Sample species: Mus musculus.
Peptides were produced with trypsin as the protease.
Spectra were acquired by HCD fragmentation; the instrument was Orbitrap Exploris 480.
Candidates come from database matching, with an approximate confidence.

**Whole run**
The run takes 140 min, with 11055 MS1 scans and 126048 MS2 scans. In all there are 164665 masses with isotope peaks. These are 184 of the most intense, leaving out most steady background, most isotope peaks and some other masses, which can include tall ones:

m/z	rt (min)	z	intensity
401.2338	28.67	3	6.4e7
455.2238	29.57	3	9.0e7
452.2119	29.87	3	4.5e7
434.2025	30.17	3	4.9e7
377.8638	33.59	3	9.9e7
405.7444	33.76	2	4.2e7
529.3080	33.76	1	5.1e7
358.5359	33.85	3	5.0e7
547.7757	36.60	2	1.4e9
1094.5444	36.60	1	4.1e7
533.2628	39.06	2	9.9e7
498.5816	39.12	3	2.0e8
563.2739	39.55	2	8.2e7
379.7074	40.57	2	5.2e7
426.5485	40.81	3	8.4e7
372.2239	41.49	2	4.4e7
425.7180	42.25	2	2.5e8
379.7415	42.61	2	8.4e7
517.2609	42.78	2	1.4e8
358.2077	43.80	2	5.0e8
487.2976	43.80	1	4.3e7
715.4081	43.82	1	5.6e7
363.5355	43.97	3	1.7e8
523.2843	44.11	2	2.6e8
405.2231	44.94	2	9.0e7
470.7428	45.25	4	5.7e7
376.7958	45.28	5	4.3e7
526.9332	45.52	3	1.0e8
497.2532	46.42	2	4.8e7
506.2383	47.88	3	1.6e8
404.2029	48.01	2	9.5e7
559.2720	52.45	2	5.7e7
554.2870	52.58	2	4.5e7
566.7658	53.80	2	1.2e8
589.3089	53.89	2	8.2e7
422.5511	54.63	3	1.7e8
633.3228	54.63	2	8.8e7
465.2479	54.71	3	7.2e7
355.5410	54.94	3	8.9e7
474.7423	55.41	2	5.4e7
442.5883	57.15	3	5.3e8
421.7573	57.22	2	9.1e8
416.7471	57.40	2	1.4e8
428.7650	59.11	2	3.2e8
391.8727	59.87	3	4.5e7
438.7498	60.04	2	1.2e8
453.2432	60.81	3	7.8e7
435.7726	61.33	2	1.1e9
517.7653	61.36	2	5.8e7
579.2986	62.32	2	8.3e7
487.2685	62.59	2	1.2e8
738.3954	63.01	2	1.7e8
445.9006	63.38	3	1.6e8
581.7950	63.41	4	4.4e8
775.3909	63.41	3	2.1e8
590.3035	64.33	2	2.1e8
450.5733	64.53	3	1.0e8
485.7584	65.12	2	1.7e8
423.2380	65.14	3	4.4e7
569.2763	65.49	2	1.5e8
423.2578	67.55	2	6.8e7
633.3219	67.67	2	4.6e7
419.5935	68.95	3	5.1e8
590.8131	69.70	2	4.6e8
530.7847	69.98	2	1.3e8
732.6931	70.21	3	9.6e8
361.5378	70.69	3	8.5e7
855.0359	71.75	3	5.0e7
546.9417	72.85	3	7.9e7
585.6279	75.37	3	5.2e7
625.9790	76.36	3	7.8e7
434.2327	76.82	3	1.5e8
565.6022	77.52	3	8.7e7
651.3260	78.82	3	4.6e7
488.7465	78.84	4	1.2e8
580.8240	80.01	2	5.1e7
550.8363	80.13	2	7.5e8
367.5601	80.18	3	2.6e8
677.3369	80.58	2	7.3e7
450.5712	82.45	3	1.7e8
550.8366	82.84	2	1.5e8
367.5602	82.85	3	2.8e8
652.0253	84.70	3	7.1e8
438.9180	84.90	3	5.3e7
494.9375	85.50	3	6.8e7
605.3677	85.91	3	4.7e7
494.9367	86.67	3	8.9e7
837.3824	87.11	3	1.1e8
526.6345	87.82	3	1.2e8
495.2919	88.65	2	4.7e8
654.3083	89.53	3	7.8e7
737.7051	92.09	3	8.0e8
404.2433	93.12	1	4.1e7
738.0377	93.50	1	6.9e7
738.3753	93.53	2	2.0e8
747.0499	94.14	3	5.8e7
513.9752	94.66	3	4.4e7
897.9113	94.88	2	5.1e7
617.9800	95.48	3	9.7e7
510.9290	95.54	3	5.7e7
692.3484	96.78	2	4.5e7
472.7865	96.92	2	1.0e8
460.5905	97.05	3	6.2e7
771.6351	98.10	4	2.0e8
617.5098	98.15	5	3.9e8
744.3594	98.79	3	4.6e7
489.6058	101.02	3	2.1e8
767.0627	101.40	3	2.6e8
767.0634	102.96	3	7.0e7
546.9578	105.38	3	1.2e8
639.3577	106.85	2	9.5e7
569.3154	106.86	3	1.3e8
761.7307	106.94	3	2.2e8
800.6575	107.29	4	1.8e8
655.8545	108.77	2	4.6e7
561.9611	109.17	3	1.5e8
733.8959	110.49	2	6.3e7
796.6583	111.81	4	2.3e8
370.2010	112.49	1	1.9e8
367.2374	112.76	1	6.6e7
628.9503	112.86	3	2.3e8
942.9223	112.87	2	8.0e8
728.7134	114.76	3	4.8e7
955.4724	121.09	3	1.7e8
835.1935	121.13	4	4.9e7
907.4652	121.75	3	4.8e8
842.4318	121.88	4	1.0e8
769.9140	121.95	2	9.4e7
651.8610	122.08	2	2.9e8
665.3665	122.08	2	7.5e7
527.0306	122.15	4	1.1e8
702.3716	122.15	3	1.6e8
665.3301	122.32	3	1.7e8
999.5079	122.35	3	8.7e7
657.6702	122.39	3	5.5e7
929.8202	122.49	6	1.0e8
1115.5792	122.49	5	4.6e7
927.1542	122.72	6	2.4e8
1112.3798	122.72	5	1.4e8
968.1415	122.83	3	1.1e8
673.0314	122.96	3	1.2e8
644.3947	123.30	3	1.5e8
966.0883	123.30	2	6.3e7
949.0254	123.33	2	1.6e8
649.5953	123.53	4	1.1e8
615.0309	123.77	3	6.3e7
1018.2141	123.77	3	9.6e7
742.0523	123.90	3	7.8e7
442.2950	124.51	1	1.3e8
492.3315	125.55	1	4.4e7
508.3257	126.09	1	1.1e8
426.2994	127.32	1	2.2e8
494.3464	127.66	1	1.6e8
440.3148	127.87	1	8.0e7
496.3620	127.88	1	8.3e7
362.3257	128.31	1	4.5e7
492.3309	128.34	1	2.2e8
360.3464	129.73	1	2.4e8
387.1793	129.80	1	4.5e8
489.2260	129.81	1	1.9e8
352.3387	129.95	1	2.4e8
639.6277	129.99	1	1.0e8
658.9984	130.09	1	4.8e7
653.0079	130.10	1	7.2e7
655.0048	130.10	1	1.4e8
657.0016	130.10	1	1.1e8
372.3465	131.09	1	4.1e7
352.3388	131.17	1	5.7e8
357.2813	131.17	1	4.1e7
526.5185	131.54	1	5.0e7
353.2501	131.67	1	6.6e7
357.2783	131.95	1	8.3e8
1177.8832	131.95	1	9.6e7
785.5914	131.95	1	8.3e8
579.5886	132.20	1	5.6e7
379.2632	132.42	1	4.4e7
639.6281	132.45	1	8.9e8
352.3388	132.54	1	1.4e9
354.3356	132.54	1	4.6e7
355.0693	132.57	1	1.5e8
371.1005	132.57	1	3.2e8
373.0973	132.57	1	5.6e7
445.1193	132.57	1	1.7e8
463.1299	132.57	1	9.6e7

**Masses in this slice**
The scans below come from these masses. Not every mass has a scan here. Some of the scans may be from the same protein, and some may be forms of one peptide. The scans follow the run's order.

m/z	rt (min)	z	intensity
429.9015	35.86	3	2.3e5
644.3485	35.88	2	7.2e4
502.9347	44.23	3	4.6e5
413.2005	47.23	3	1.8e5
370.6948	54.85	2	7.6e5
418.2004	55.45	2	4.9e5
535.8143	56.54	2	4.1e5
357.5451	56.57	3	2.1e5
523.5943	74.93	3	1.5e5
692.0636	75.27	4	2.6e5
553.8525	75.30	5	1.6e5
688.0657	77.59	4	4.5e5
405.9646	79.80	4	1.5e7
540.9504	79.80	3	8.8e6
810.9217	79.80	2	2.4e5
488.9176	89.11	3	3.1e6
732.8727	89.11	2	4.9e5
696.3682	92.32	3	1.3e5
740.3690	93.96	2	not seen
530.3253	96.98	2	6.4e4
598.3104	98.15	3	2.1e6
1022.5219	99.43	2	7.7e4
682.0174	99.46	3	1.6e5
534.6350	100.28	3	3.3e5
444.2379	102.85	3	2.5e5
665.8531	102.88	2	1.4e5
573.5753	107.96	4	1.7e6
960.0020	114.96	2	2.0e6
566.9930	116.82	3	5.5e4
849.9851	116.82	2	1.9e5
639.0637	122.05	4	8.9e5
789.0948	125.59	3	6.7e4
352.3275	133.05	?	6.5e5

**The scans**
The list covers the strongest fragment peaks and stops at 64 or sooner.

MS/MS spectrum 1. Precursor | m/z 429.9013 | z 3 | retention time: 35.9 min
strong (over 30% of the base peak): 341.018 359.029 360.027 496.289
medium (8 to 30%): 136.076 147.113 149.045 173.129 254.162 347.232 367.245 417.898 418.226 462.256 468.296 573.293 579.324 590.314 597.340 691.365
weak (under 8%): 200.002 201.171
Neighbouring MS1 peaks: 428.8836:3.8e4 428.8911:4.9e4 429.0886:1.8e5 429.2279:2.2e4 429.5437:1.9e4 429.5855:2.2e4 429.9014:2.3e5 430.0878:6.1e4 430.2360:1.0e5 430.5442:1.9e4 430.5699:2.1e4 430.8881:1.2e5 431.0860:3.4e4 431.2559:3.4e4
Ion assignments: 147.113 -> y1 +K, 347.232 -> y3 +SL, 462.256 -> y4 +D, 590.314 -> y5 +Q, 691.365 -> y6 +T, 254.162 -> b2 +RP, 367.245 -> b3 +L, 496.289 -> b4 +E, 597.340 -> b5 +T, 573.293 -> y5-NH3, 579.324 -> b5-H2O, 468.296 -> a4
Putative peptide: RPLETTQDSLK (prob. 99%)
Source protein: HCLS1-binding protein 3 (Hs1bp3, Q3TC93)

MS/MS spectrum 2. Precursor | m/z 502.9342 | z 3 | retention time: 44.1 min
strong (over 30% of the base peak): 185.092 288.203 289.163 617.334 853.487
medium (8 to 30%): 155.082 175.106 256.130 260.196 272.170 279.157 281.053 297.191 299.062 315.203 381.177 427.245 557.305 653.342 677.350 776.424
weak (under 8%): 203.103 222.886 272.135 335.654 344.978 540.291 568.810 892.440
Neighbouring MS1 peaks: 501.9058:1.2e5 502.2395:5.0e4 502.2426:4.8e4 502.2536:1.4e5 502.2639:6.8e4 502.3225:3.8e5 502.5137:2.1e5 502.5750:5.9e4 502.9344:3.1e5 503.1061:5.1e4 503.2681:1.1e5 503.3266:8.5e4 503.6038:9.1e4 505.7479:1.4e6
Ion assignments: 288.203 -> y2 +LR, 557.305 -> y5 +PGD, 279.157 -> y5++, 853.487 -> y8 +PAK, 427.245 -> y8++, 540.291 -> y10++ +PE, 568.810 -> y11++ +G, 617.334 -> y12++ +P, 203.103 -> b2 +TT, 185.092 -> b2-H2O, 256.130 -> b3-H2O, 175.106 -> a2, 155.082 -> internal PG, 297.191 -> internal PAK, 381.177 -> internal PGPE
Putative peptide: TTAPGPEPAKPGDLR (prob. 99%)
Source protein: Zinc finger CCCH domain-containing protein 18 (Zc3h18, Q0P678)

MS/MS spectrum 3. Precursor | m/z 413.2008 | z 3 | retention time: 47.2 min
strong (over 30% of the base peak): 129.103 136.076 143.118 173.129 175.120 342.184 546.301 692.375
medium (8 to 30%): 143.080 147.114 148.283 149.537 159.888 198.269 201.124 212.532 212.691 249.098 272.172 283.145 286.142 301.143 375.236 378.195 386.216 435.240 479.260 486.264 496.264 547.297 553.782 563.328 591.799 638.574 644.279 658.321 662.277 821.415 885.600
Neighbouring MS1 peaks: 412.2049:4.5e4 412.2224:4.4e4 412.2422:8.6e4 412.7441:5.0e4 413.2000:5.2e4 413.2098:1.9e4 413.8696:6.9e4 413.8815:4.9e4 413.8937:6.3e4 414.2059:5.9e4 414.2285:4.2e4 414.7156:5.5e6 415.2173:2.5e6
Ion assignments: 175.120 -> y1 +R, 272.172 -> y2 +P, 435.240 -> y3 +Y, 563.328 -> y4 +K, 692.375 -> y5 +E, 821.415 -> y6 +E, 496.264 -> y8++ +GI, 553.782 -> y9++ +D, 546.301 -> y4-NH3, 286.142 -> internal DGI, 136.076 -> immonium Y
Putative peptide: MDGIEEKYPR (prob. 99%)
Source protein: FAS-associated death domain protein (Fadd, Q61160)

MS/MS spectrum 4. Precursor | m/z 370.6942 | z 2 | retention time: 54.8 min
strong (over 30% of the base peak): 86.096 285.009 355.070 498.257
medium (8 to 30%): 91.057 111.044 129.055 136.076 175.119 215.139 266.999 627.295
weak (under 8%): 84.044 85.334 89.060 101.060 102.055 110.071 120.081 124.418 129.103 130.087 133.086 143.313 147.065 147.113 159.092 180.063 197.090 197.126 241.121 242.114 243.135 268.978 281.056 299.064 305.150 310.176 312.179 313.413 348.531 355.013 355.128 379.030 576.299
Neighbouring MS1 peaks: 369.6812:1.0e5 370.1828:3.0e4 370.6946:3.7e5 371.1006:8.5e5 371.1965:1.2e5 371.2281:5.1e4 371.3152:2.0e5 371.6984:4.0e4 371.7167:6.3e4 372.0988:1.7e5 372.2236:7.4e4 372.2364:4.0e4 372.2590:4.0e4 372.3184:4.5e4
Ion assignments: nothing assigned
Putative peptide: no confident match

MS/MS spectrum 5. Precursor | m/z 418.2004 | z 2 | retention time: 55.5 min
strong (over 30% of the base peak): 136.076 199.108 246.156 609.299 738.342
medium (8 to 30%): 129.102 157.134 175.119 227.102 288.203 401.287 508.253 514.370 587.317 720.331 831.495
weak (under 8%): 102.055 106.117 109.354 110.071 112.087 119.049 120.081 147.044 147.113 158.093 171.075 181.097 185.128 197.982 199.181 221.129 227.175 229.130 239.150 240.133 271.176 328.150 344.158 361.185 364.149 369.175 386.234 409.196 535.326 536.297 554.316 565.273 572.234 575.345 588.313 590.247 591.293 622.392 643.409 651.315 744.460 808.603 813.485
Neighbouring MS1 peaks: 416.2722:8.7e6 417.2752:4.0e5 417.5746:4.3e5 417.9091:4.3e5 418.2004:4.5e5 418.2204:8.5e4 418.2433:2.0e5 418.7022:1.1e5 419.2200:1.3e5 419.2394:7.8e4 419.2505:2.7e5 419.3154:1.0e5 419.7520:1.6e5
Ion assignments: 175.119 -> y1 +R, 246.156 -> y2 +A, 361.185 -> y3 +D, 508.253 -> y4 +F, 609.299 -> y5 +T, 738.342 -> y6 +E, 227.102 -> b2 +PE, 328.150 -> b3 +T, 590.247 -> b5 +FD, 158.093 -> y1-NH3, 229.130 -> y2-NH3, 344.158 -> y3-NH3, 591.293 -> y5-H2O, 720.331 -> y6-H2O, 572.234 -> b5-H2O, 199.108 -> a2, 409.196 -> precursor-H2O++, 364.149 -> internal TFD, 102.055 -> immonium E, 112.087 -> immonium R-NH3, 120.081 -> immonium F
Putative peptide: PETFDAR (prob. 99%)
Source protein: Cathepsin B (Ctsb, P10605)

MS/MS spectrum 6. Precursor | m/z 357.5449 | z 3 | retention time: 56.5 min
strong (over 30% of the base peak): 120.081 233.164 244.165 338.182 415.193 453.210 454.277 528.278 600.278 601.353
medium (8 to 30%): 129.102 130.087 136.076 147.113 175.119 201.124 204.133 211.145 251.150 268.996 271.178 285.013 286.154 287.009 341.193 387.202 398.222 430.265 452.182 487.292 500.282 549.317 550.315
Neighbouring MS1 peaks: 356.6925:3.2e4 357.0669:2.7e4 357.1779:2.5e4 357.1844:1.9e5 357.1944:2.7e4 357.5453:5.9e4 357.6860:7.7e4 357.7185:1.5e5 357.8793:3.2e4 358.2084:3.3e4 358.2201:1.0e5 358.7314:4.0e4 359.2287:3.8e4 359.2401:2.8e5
Ion assignments: 147.113 -> y1 +K, 244.165 -> y2 +P, 430.265 -> y4 +SV, 286.154 -> b2 +RE, 415.193 -> b3 +E, 528.278 -> b4 +L, 129.102 -> y1-H2O, 130.087 -> y1-NH3, 387.202 -> a3, 500.282 -> a4
Putative peptide: REELLSVPK (prob. 99%)
Source protein: Interferon-induced very large GTPase 1 (Gvin1, Q80SU7)

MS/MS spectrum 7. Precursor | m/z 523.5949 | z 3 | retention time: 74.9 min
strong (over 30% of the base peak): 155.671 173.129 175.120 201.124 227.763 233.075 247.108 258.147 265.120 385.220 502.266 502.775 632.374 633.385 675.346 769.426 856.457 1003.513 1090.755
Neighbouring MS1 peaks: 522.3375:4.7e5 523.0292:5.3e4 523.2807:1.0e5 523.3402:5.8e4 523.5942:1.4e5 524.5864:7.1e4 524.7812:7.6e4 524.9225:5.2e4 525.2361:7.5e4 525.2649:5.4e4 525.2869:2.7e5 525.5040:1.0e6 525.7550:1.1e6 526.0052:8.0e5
Ion assignments: 175.120 -> y1 +R, 632.374 -> y6, 769.426 -> y7 +H, 385.220 -> y7++, 856.457 -> y8 +S, 1003.513 -> y9 +F, 502.266 -> y9++, 265.120 -> a2, 173.129 -> internal SI-CO, 201.124 -> internal SI
Putative peptide: EYSSVFSHGVSITR (prob. 90%)
Source protein: Dedicator of cytokinesis protein 4 (Dock4, P59764)

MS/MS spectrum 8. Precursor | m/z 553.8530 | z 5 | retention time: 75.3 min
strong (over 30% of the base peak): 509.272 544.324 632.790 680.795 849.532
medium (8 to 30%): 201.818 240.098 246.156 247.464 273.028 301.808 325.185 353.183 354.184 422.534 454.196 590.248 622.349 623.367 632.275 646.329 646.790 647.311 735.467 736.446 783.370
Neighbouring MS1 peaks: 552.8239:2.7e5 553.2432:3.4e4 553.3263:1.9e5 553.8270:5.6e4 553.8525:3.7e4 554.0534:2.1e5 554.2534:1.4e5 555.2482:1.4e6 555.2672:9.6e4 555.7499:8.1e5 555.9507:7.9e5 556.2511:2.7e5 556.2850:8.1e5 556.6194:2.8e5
Ion assignments: 246.156 -> y2 +AR, 783.370 -> y7, 632.275 -> y11++, 680.795 -> y12++ +P, 454.196 -> y12+++, 590.248 -> b9++, 646.790 -> b10++ +I
Putative peptide: M(+15.99)DKEETKDWILPSDYDHAEAEAR (prob. 90%)
Source protein: Calumenin (Calu, O35887)

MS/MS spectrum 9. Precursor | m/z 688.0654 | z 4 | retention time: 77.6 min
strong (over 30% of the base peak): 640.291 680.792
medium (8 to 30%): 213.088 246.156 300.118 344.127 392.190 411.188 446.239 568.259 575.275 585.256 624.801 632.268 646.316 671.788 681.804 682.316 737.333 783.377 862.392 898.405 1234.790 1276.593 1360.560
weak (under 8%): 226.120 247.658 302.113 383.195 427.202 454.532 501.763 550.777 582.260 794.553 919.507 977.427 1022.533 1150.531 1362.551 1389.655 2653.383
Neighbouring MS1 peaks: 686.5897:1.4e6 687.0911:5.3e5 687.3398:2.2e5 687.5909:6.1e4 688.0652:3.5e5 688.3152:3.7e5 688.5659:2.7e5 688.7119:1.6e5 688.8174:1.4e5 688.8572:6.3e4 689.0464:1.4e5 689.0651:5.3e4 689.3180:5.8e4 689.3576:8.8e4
Compared with scan 8, the neutral mass is about 16.00 Da lighter. Shared peaks include that scan's y2, y7, y11++ and y12++. Moved by the same mass, divided by the ion's charge: that scan's b9++ to 582.260.
Ion assignments: 246.156 -> y2 +AR, 446.239 -> y4 +AE, 575.275 -> y5 +E, 646.316 -> y6 +A, 783.377 -> y7 +H, 392.190 -> y7++, 898.405 -> y8 +D, 632.268 -> y11++ +SDY, 1360.560 -> y12 +P, 680.792 -> y12++, 737.333 -> y13++ +L, 862.392 -> b7, 977.427 -> b8 +D, 582.260 -> b9++ +W, 1276.593 -> b10 +I, 1389.655 -> b11 +L, 671.788 -> y12-H2O++, 300.118 -> internal PSD, 302.113 -> internal DW
Putative peptide: MDKEETKDWILPSDYDHAEAEAR (prob. 99%)
Source protein: Calumenin (Calu, O35887)

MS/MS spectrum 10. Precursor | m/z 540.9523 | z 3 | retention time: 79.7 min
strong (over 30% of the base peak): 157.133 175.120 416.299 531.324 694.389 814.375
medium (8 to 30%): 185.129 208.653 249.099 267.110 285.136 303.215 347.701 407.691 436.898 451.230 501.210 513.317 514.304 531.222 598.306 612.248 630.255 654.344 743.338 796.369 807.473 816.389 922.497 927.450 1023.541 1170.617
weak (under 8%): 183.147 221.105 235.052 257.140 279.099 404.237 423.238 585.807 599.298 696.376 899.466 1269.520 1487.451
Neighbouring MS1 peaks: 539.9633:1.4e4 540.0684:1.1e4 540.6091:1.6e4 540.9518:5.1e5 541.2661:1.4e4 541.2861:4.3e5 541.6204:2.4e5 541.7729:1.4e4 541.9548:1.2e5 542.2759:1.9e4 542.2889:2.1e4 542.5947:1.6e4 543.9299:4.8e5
Ion assignments: 175.120 -> y1 +R, 303.215 -> y2 +K, 416.299 -> y3 +I, 208.653 -> y3++, 531.324 -> y4 +D, 694.389 -> y5 +Y, 347.701 -> y5++, 807.473 -> y6 +L, 404.237 -> y6++, 922.497 -> y7 +D, 1023.541 -> y8 +T, 1170.617 -> y9 +F, 585.807 -> y9++, 654.344 -> y10++ +H, 185.129 -> b2 +AL, 451.230 -> b4 +EH, 598.306 -> b5 +F, 814.375 -> b7 +TD, 407.691 -> b7++, 927.450 -> b8 +L, 513.317 -> y4-H2O, 514.304 -> y4-NH3, 796.369 -> b7-H2O, 157.133 -> a2, 423.238 -> a4, 899.466 -> a8, 249.099 -> internal EH-H2O, 257.140 -> internal HF-CO, 267.110 -> internal EH, 279.099 -> internal YD, 285.136 -> internal HF, 501.210 -> internal HFTD
Putative peptide: ALEHFTDLYDIKR (prob. 99%)
Source protein: Clathrin heavy chain 1 (Cltc, Q68FD5)

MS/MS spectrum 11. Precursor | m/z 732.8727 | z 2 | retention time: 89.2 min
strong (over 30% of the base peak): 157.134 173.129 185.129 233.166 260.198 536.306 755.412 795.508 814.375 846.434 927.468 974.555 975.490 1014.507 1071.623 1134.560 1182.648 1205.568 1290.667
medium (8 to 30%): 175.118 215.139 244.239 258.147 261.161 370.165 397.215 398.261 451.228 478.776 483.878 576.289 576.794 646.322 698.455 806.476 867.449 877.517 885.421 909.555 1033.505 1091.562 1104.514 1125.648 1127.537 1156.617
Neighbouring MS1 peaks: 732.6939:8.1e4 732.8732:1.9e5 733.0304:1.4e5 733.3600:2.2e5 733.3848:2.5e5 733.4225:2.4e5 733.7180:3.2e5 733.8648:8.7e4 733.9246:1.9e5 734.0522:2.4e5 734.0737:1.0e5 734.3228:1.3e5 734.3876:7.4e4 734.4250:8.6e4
Against scan 10, the neutral mass is about 156.10 Da lighter. Recurring here: that scan's b2, b4, b7 and b8. Shifted by that mass, divided by the ion's charge: that scan's y3 to 260.198 (y2 here), y8 to 867.449 (y7 here), y9 to 1014.507 (y8 here), y10++ to 576.289 (y9++ here).
Ion assignments: 260.198 -> y2 +IK, 867.449 -> y7, 1014.507 -> y8 +F, 576.289 -> y9++ +H, 185.129 -> b2 +AL, 451.228 -> b4 +EH, 814.375 -> b7 +FTD, 927.468 -> b8 +L, 1205.568 -> b10 +YD, 1134.560 -> y9-NH3, 157.134 -> a2, 576.794 -> y9++ isotope
Putative peptide: ALEHFTDLYDIK (prob. 99%)
Source protein: Clathrin heavy chain 1 (Cltc, Q68FD5)
Probable second peptide in the scan: ALVGSENPPLTVIR, charge 2, m/z 733.42; its peaks: 175.118 -> y1, 698.455 -> y6, 795.508 -> y7, 909.555 -> y8, 1182.648 -> y11

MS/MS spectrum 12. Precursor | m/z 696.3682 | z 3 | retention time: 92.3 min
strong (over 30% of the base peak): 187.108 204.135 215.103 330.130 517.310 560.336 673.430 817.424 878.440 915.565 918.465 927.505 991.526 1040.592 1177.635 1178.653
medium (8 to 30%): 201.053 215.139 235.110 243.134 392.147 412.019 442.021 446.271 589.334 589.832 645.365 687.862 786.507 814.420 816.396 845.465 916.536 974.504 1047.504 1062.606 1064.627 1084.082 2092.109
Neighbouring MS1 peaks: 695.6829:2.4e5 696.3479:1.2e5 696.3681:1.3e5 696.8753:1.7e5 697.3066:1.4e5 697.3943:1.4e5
Ion assignments: 446.271 -> y4, 517.310 -> y5 +A, 645.365 -> y6 +Q, 817.424 -> y8 +GD, 918.465 -> y9 +T, 1047.504 -> y10 +E, 814.420 -> b8, 927.505 -> b9 +L, 1040.592 -> b10 +L
Putative peptide: AAGPDRFVLLETGDQAGITR (prob. 90%)
Source protein: Zinc finger CCCH-type antiviral protein 1 (Zc3hav1, Q3UPF5)

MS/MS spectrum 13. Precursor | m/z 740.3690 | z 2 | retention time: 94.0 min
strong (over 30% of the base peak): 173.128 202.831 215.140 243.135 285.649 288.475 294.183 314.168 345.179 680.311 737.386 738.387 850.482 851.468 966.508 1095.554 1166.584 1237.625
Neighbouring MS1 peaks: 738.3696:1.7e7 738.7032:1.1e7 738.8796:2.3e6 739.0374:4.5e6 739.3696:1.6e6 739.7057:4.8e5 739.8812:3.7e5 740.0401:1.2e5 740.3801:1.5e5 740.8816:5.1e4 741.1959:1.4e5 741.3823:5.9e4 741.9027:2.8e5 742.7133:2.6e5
Ion assignments: 738.387 -> y6, 851.468 -> y7 +I, 966.508 -> y8 +D, 1095.554 -> y9 +E, 1166.584 -> y10 +A, 1237.625 -> y11 +A, 243.135 -> b2 +LE, 314.168 -> b3 +A, 215.140 -> a2
Putative peptide: LEAAEDIAYQ(+0.98)LSR (prob. 90%)
Source protein: Prohibitin 1 (Phb1, P67778)

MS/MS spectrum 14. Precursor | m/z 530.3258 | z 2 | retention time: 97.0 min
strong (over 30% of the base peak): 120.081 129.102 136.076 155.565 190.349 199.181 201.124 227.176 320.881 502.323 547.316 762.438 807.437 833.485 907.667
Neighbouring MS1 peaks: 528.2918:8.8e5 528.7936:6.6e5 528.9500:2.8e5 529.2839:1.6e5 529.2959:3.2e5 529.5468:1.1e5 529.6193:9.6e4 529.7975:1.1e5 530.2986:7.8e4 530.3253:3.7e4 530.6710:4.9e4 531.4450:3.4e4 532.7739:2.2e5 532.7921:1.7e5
Ion assignments: 502.323 -> y4, 762.438 -> y6 +PY, 833.485 -> y7 +A, 227.176 -> b2 +IL, 129.102 -> y1-H2O, 199.181 -> a2, 136.076 -> immonium Y
Putative peptide: ILAPYLEIK (prob. 85%)
Source protein: THO complex subunit 1 (Thoc1, Q8R3N6)

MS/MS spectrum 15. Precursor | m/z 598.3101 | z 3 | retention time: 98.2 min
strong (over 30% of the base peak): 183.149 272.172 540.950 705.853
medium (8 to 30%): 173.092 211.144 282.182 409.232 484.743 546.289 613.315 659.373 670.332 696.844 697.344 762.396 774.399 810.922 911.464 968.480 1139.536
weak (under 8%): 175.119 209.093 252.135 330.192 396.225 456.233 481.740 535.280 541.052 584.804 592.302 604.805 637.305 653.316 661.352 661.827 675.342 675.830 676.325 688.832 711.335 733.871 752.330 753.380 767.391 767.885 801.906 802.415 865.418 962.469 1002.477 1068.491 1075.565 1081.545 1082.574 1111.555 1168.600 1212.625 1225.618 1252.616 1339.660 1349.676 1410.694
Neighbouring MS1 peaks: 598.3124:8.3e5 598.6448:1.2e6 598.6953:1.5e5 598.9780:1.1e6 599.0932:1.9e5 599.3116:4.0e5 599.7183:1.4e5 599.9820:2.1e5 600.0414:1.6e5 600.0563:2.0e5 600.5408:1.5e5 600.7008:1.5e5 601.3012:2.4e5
Ion assignments: nothing assigned
Putative peptide: no confident match

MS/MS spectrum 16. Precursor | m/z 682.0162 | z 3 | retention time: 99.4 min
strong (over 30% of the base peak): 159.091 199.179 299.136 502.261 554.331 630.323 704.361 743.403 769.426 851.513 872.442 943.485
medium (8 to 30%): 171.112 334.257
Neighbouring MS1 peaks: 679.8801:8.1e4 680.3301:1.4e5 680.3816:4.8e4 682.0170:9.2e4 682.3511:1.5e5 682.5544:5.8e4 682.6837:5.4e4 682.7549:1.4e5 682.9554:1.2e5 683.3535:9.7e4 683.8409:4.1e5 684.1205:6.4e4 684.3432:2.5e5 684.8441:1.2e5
Ion assignments: 502.261 -> y4, 630.323 -> y5 +Q, 743.403 -> y6 +L, 872.442 -> y7 +E, 943.485 -> y8 +A, 704.361 -> b6, 199.179 -> a2, 171.112 -> internal VA, 299.136 -> internal PNS
Putative peptide: LLDFSQPNSVAELQETPR (prob. 90%)
Source protein: Interferon-induced very large GTPase 1 (Gvin1, Q80SU7)

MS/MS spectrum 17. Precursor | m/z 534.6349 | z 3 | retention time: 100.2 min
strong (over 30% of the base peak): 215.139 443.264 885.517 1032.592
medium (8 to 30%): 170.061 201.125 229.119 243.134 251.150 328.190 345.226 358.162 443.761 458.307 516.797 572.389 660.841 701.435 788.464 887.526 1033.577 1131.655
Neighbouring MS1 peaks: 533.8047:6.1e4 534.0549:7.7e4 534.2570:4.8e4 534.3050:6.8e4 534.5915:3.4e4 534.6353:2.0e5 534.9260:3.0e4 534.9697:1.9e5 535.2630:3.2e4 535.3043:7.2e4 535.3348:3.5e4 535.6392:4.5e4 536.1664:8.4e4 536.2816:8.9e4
Ion assignments: 572.389 -> y5, 701.435 -> y6 +E, 788.464 -> y7 +S, 885.517 -> y8 +P, 443.264 -> y8++, 1032.592 -> y9 +F, 516.797 -> y9++, 1131.655 -> y10 +V, 243.134 -> b2 +LE, 358.162 -> b3 +D, 215.139 -> a2, 201.125 -> internal DL-CO, 229.119 -> internal DL, 328.190 -> internal DLV
Putative peptide: LEDLVFPSEIVGKR (prob. 99%)
Source protein: Small ribosomal subunit protein eS7 (Rps7, P62082)

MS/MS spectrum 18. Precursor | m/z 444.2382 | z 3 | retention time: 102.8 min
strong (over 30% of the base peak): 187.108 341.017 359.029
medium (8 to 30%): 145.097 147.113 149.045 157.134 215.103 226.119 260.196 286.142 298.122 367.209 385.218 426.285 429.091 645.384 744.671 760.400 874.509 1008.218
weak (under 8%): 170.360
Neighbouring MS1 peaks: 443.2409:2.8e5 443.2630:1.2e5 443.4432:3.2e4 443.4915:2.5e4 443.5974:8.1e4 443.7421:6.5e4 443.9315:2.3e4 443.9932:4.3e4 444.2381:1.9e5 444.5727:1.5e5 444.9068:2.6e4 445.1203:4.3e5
Ion assignments: 147.113 -> y1 +K, 385.218 -> y3 +HT, 645.384 -> y5 +FL, 760.400 -> y6 +D, 215.103 -> b2 +DV, 286.142 -> b3 +A, 367.209 -> y3-H2O, 187.108 -> a2
Putative peptide: DVATALDFLHTK (prob. 99%)
Source protein: MAP kinase-interacting serine/threonine-protein kinase 1 (Mknk1, O08605)

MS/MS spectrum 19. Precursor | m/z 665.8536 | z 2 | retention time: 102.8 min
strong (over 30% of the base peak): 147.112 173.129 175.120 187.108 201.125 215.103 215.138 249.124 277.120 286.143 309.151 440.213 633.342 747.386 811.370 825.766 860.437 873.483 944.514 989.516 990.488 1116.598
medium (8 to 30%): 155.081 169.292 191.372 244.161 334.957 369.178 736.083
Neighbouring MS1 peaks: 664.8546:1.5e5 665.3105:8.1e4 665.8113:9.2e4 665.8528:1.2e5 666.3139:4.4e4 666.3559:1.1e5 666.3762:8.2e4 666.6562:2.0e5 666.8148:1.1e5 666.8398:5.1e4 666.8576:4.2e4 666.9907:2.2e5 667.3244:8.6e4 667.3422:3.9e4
The same neutral mass as scan 18, at another charge and at about the same time. Shared peaks include scan 18's b2, b3 and y1.
Ion assignments: 147.112 -> y1 +K, 873.483 -> y7, 944.514 -> y8 +A, 1116.598 -> y10 +AT, 215.103 -> b2 +DV, 286.143 -> b3 +A, 369.178 -> b4-H2O, 440.213 -> b5-H2O, 187.108 -> a2
Putative peptide: DVATALDFLHTK (prob. 90%)
Source protein: MAP kinase-interacting serine/threonine-protein kinase 1 (Mknk1, O08605)

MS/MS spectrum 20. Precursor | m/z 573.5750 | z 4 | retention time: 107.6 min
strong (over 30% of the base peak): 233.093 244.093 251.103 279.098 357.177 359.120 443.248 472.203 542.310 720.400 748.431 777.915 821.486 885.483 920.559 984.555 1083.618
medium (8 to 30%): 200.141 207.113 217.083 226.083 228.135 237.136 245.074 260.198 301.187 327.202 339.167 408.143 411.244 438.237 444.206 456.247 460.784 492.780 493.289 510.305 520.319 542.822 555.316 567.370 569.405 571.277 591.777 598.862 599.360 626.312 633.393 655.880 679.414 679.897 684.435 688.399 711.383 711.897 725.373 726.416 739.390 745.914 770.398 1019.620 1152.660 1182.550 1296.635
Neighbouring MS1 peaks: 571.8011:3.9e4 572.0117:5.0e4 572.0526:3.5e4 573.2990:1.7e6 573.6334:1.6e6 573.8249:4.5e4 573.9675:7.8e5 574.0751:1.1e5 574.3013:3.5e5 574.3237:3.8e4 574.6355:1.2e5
Ion assignments: nothing assigned
Putative peptide: no peptide assigned

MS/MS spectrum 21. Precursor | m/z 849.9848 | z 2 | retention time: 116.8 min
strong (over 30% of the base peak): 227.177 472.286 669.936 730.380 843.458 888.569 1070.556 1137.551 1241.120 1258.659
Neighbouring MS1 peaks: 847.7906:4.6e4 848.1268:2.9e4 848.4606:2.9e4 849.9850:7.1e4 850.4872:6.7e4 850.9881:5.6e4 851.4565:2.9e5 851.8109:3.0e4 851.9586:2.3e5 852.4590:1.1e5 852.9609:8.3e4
Ion assignments: 472.286 -> y4, 730.380 -> y6 +EE, 843.458 -> y7 +L, 1258.659 -> y11, 227.177 -> b2 +IL
Putative peptide: ILTLTSNLLEEPLSR (prob. 90%)
Source protein: Interferon-induced very large GTPase 1 (Gvin1, Q80SU7)

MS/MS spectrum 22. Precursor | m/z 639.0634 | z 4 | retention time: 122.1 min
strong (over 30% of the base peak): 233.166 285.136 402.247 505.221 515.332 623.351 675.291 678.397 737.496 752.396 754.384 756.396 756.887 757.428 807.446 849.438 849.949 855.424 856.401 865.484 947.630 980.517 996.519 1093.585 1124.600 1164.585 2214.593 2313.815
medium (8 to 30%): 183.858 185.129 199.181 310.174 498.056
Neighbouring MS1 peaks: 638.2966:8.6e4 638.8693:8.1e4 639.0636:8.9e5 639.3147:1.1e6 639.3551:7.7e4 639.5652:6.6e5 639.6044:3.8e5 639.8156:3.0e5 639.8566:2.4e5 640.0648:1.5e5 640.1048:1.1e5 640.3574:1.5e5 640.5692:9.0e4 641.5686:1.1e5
Ion assignments: 310.174 -> y2 +YK, 623.351 -> y5 +AEI, 754.384 -> y6 +M, 996.519 -> y8 +EI, 1124.600 -> y9 +K, 756.396 -> y13++, 849.438 -> y15++ +SV, 285.136 -> b2 +HF, 505.221 -> b4 +GY, 675.291 -> b6-H2O
Putative peptide: HFGYTSYSVSNSVKEIMAEIYK (prob. 90%)
Source protein: Cathepsin B (Ctsb, P10605)

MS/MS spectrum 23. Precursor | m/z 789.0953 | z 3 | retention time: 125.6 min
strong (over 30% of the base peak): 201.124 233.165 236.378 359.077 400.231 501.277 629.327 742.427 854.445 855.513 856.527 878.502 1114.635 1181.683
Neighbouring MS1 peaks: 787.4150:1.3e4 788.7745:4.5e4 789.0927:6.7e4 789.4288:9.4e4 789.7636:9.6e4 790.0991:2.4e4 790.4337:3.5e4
Ion assignments: 400.231 -> y3 +PQR, 501.277 -> y4 +T, 629.327 -> y5 +Q, 742.427 -> y6 +L, 855.513 -> y7 +L, 201.124 -> b2 +LS
Putative peptide: LSDPVDLGVISDWLLLQTPQR (prob. 90%)
Source protein: Low affinity immunoglobulin gamma Fc region receptor III (Fcgr3, P08508)

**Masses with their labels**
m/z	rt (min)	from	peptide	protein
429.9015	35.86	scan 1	RPLETTQDSLK	Hs1bp3
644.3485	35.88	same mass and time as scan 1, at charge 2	RPLETTQDSLK	Hs1bp3
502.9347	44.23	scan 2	TTAPGPEPAKPGDLR	Zc3h18
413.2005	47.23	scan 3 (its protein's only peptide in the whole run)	MDGIEEKYPR	Fadd (rests on one peptide)
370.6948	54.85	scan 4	unknown	-
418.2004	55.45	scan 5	PETFDAR	Ctsb
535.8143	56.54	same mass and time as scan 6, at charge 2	REELLSVPK	Gvin1
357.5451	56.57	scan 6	REELLSVPK	Gvin1
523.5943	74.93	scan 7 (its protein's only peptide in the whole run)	EYSSVFSHGVSITR	Dock4 (rests on one peptide)
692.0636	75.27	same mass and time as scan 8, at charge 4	M(+15.99)DKEETKDWILPSDYDHAEAEAR	Calu
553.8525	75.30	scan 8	M(+15.99)DKEETKDWILPSDYDHAEAEAR	Calu
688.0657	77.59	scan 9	MDKEETKDWILPSDYDHAEAEAR	Calu
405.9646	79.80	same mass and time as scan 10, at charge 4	ALEHFTDLYDIKR	Cltc
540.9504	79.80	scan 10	ALEHFTDLYDIKR	Cltc
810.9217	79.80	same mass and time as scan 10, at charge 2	ALEHFTDLYDIKR	Cltc
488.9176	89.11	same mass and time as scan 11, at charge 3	ALEHFTDLYDIK	Cltc
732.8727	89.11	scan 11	ALEHFTDLYDIK	Cltc
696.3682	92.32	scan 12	AAGPDRFVLLETGDQAGITR	Zc3hav1
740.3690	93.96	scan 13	LEAAEDIAYQ(+0.98)LSR	Phb1
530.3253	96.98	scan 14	ILAPYLEIK	Thoc1
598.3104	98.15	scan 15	unknown	-
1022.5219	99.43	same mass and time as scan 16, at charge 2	LLDFSQPNSVAELQETPR	Gvin1
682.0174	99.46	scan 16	LLDFSQPNSVAELQETPR	Gvin1
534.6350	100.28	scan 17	LEDLVFPSEIVGKR	Rps7
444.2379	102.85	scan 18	DVATALDFLHTK	Mknk1
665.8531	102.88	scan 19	DVATALDFLHTK	Mknk1
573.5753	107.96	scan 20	unknown	-
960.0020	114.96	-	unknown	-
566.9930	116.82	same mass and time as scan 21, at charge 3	ILTLTSNLLEEPLSR	Gvin1
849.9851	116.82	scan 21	ILTLTSNLLEEPLSR	Gvin1
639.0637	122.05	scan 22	HFGYTSYSVSNSVKEIMAEIYK	Ctsb
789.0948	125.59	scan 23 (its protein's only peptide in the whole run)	LSDPVDLGVISDWLLLQTPQR	Fcgr3 (rests on one peptide)
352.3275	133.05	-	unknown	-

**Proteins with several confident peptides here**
- Scans 5 and 22: 2 peptides of Cathepsin B (Ctsb, P10605). These scans cover residues 81-87 and 224-245 of its 339 residues.
- Scans 6, 16 and 21: 3 peptides of Interferon-induced very large GTPase 1 (Gvin1, Q80SU7). These scans cover residues 78-95, 207-215 and 1784-1798 of its 2427 residues.
- Scans 10 and 11: 2 peptides of Clathrin heavy chain 1 (Cltc, Q68FD5). These scans cover residues 626-638 of its 1675 residues.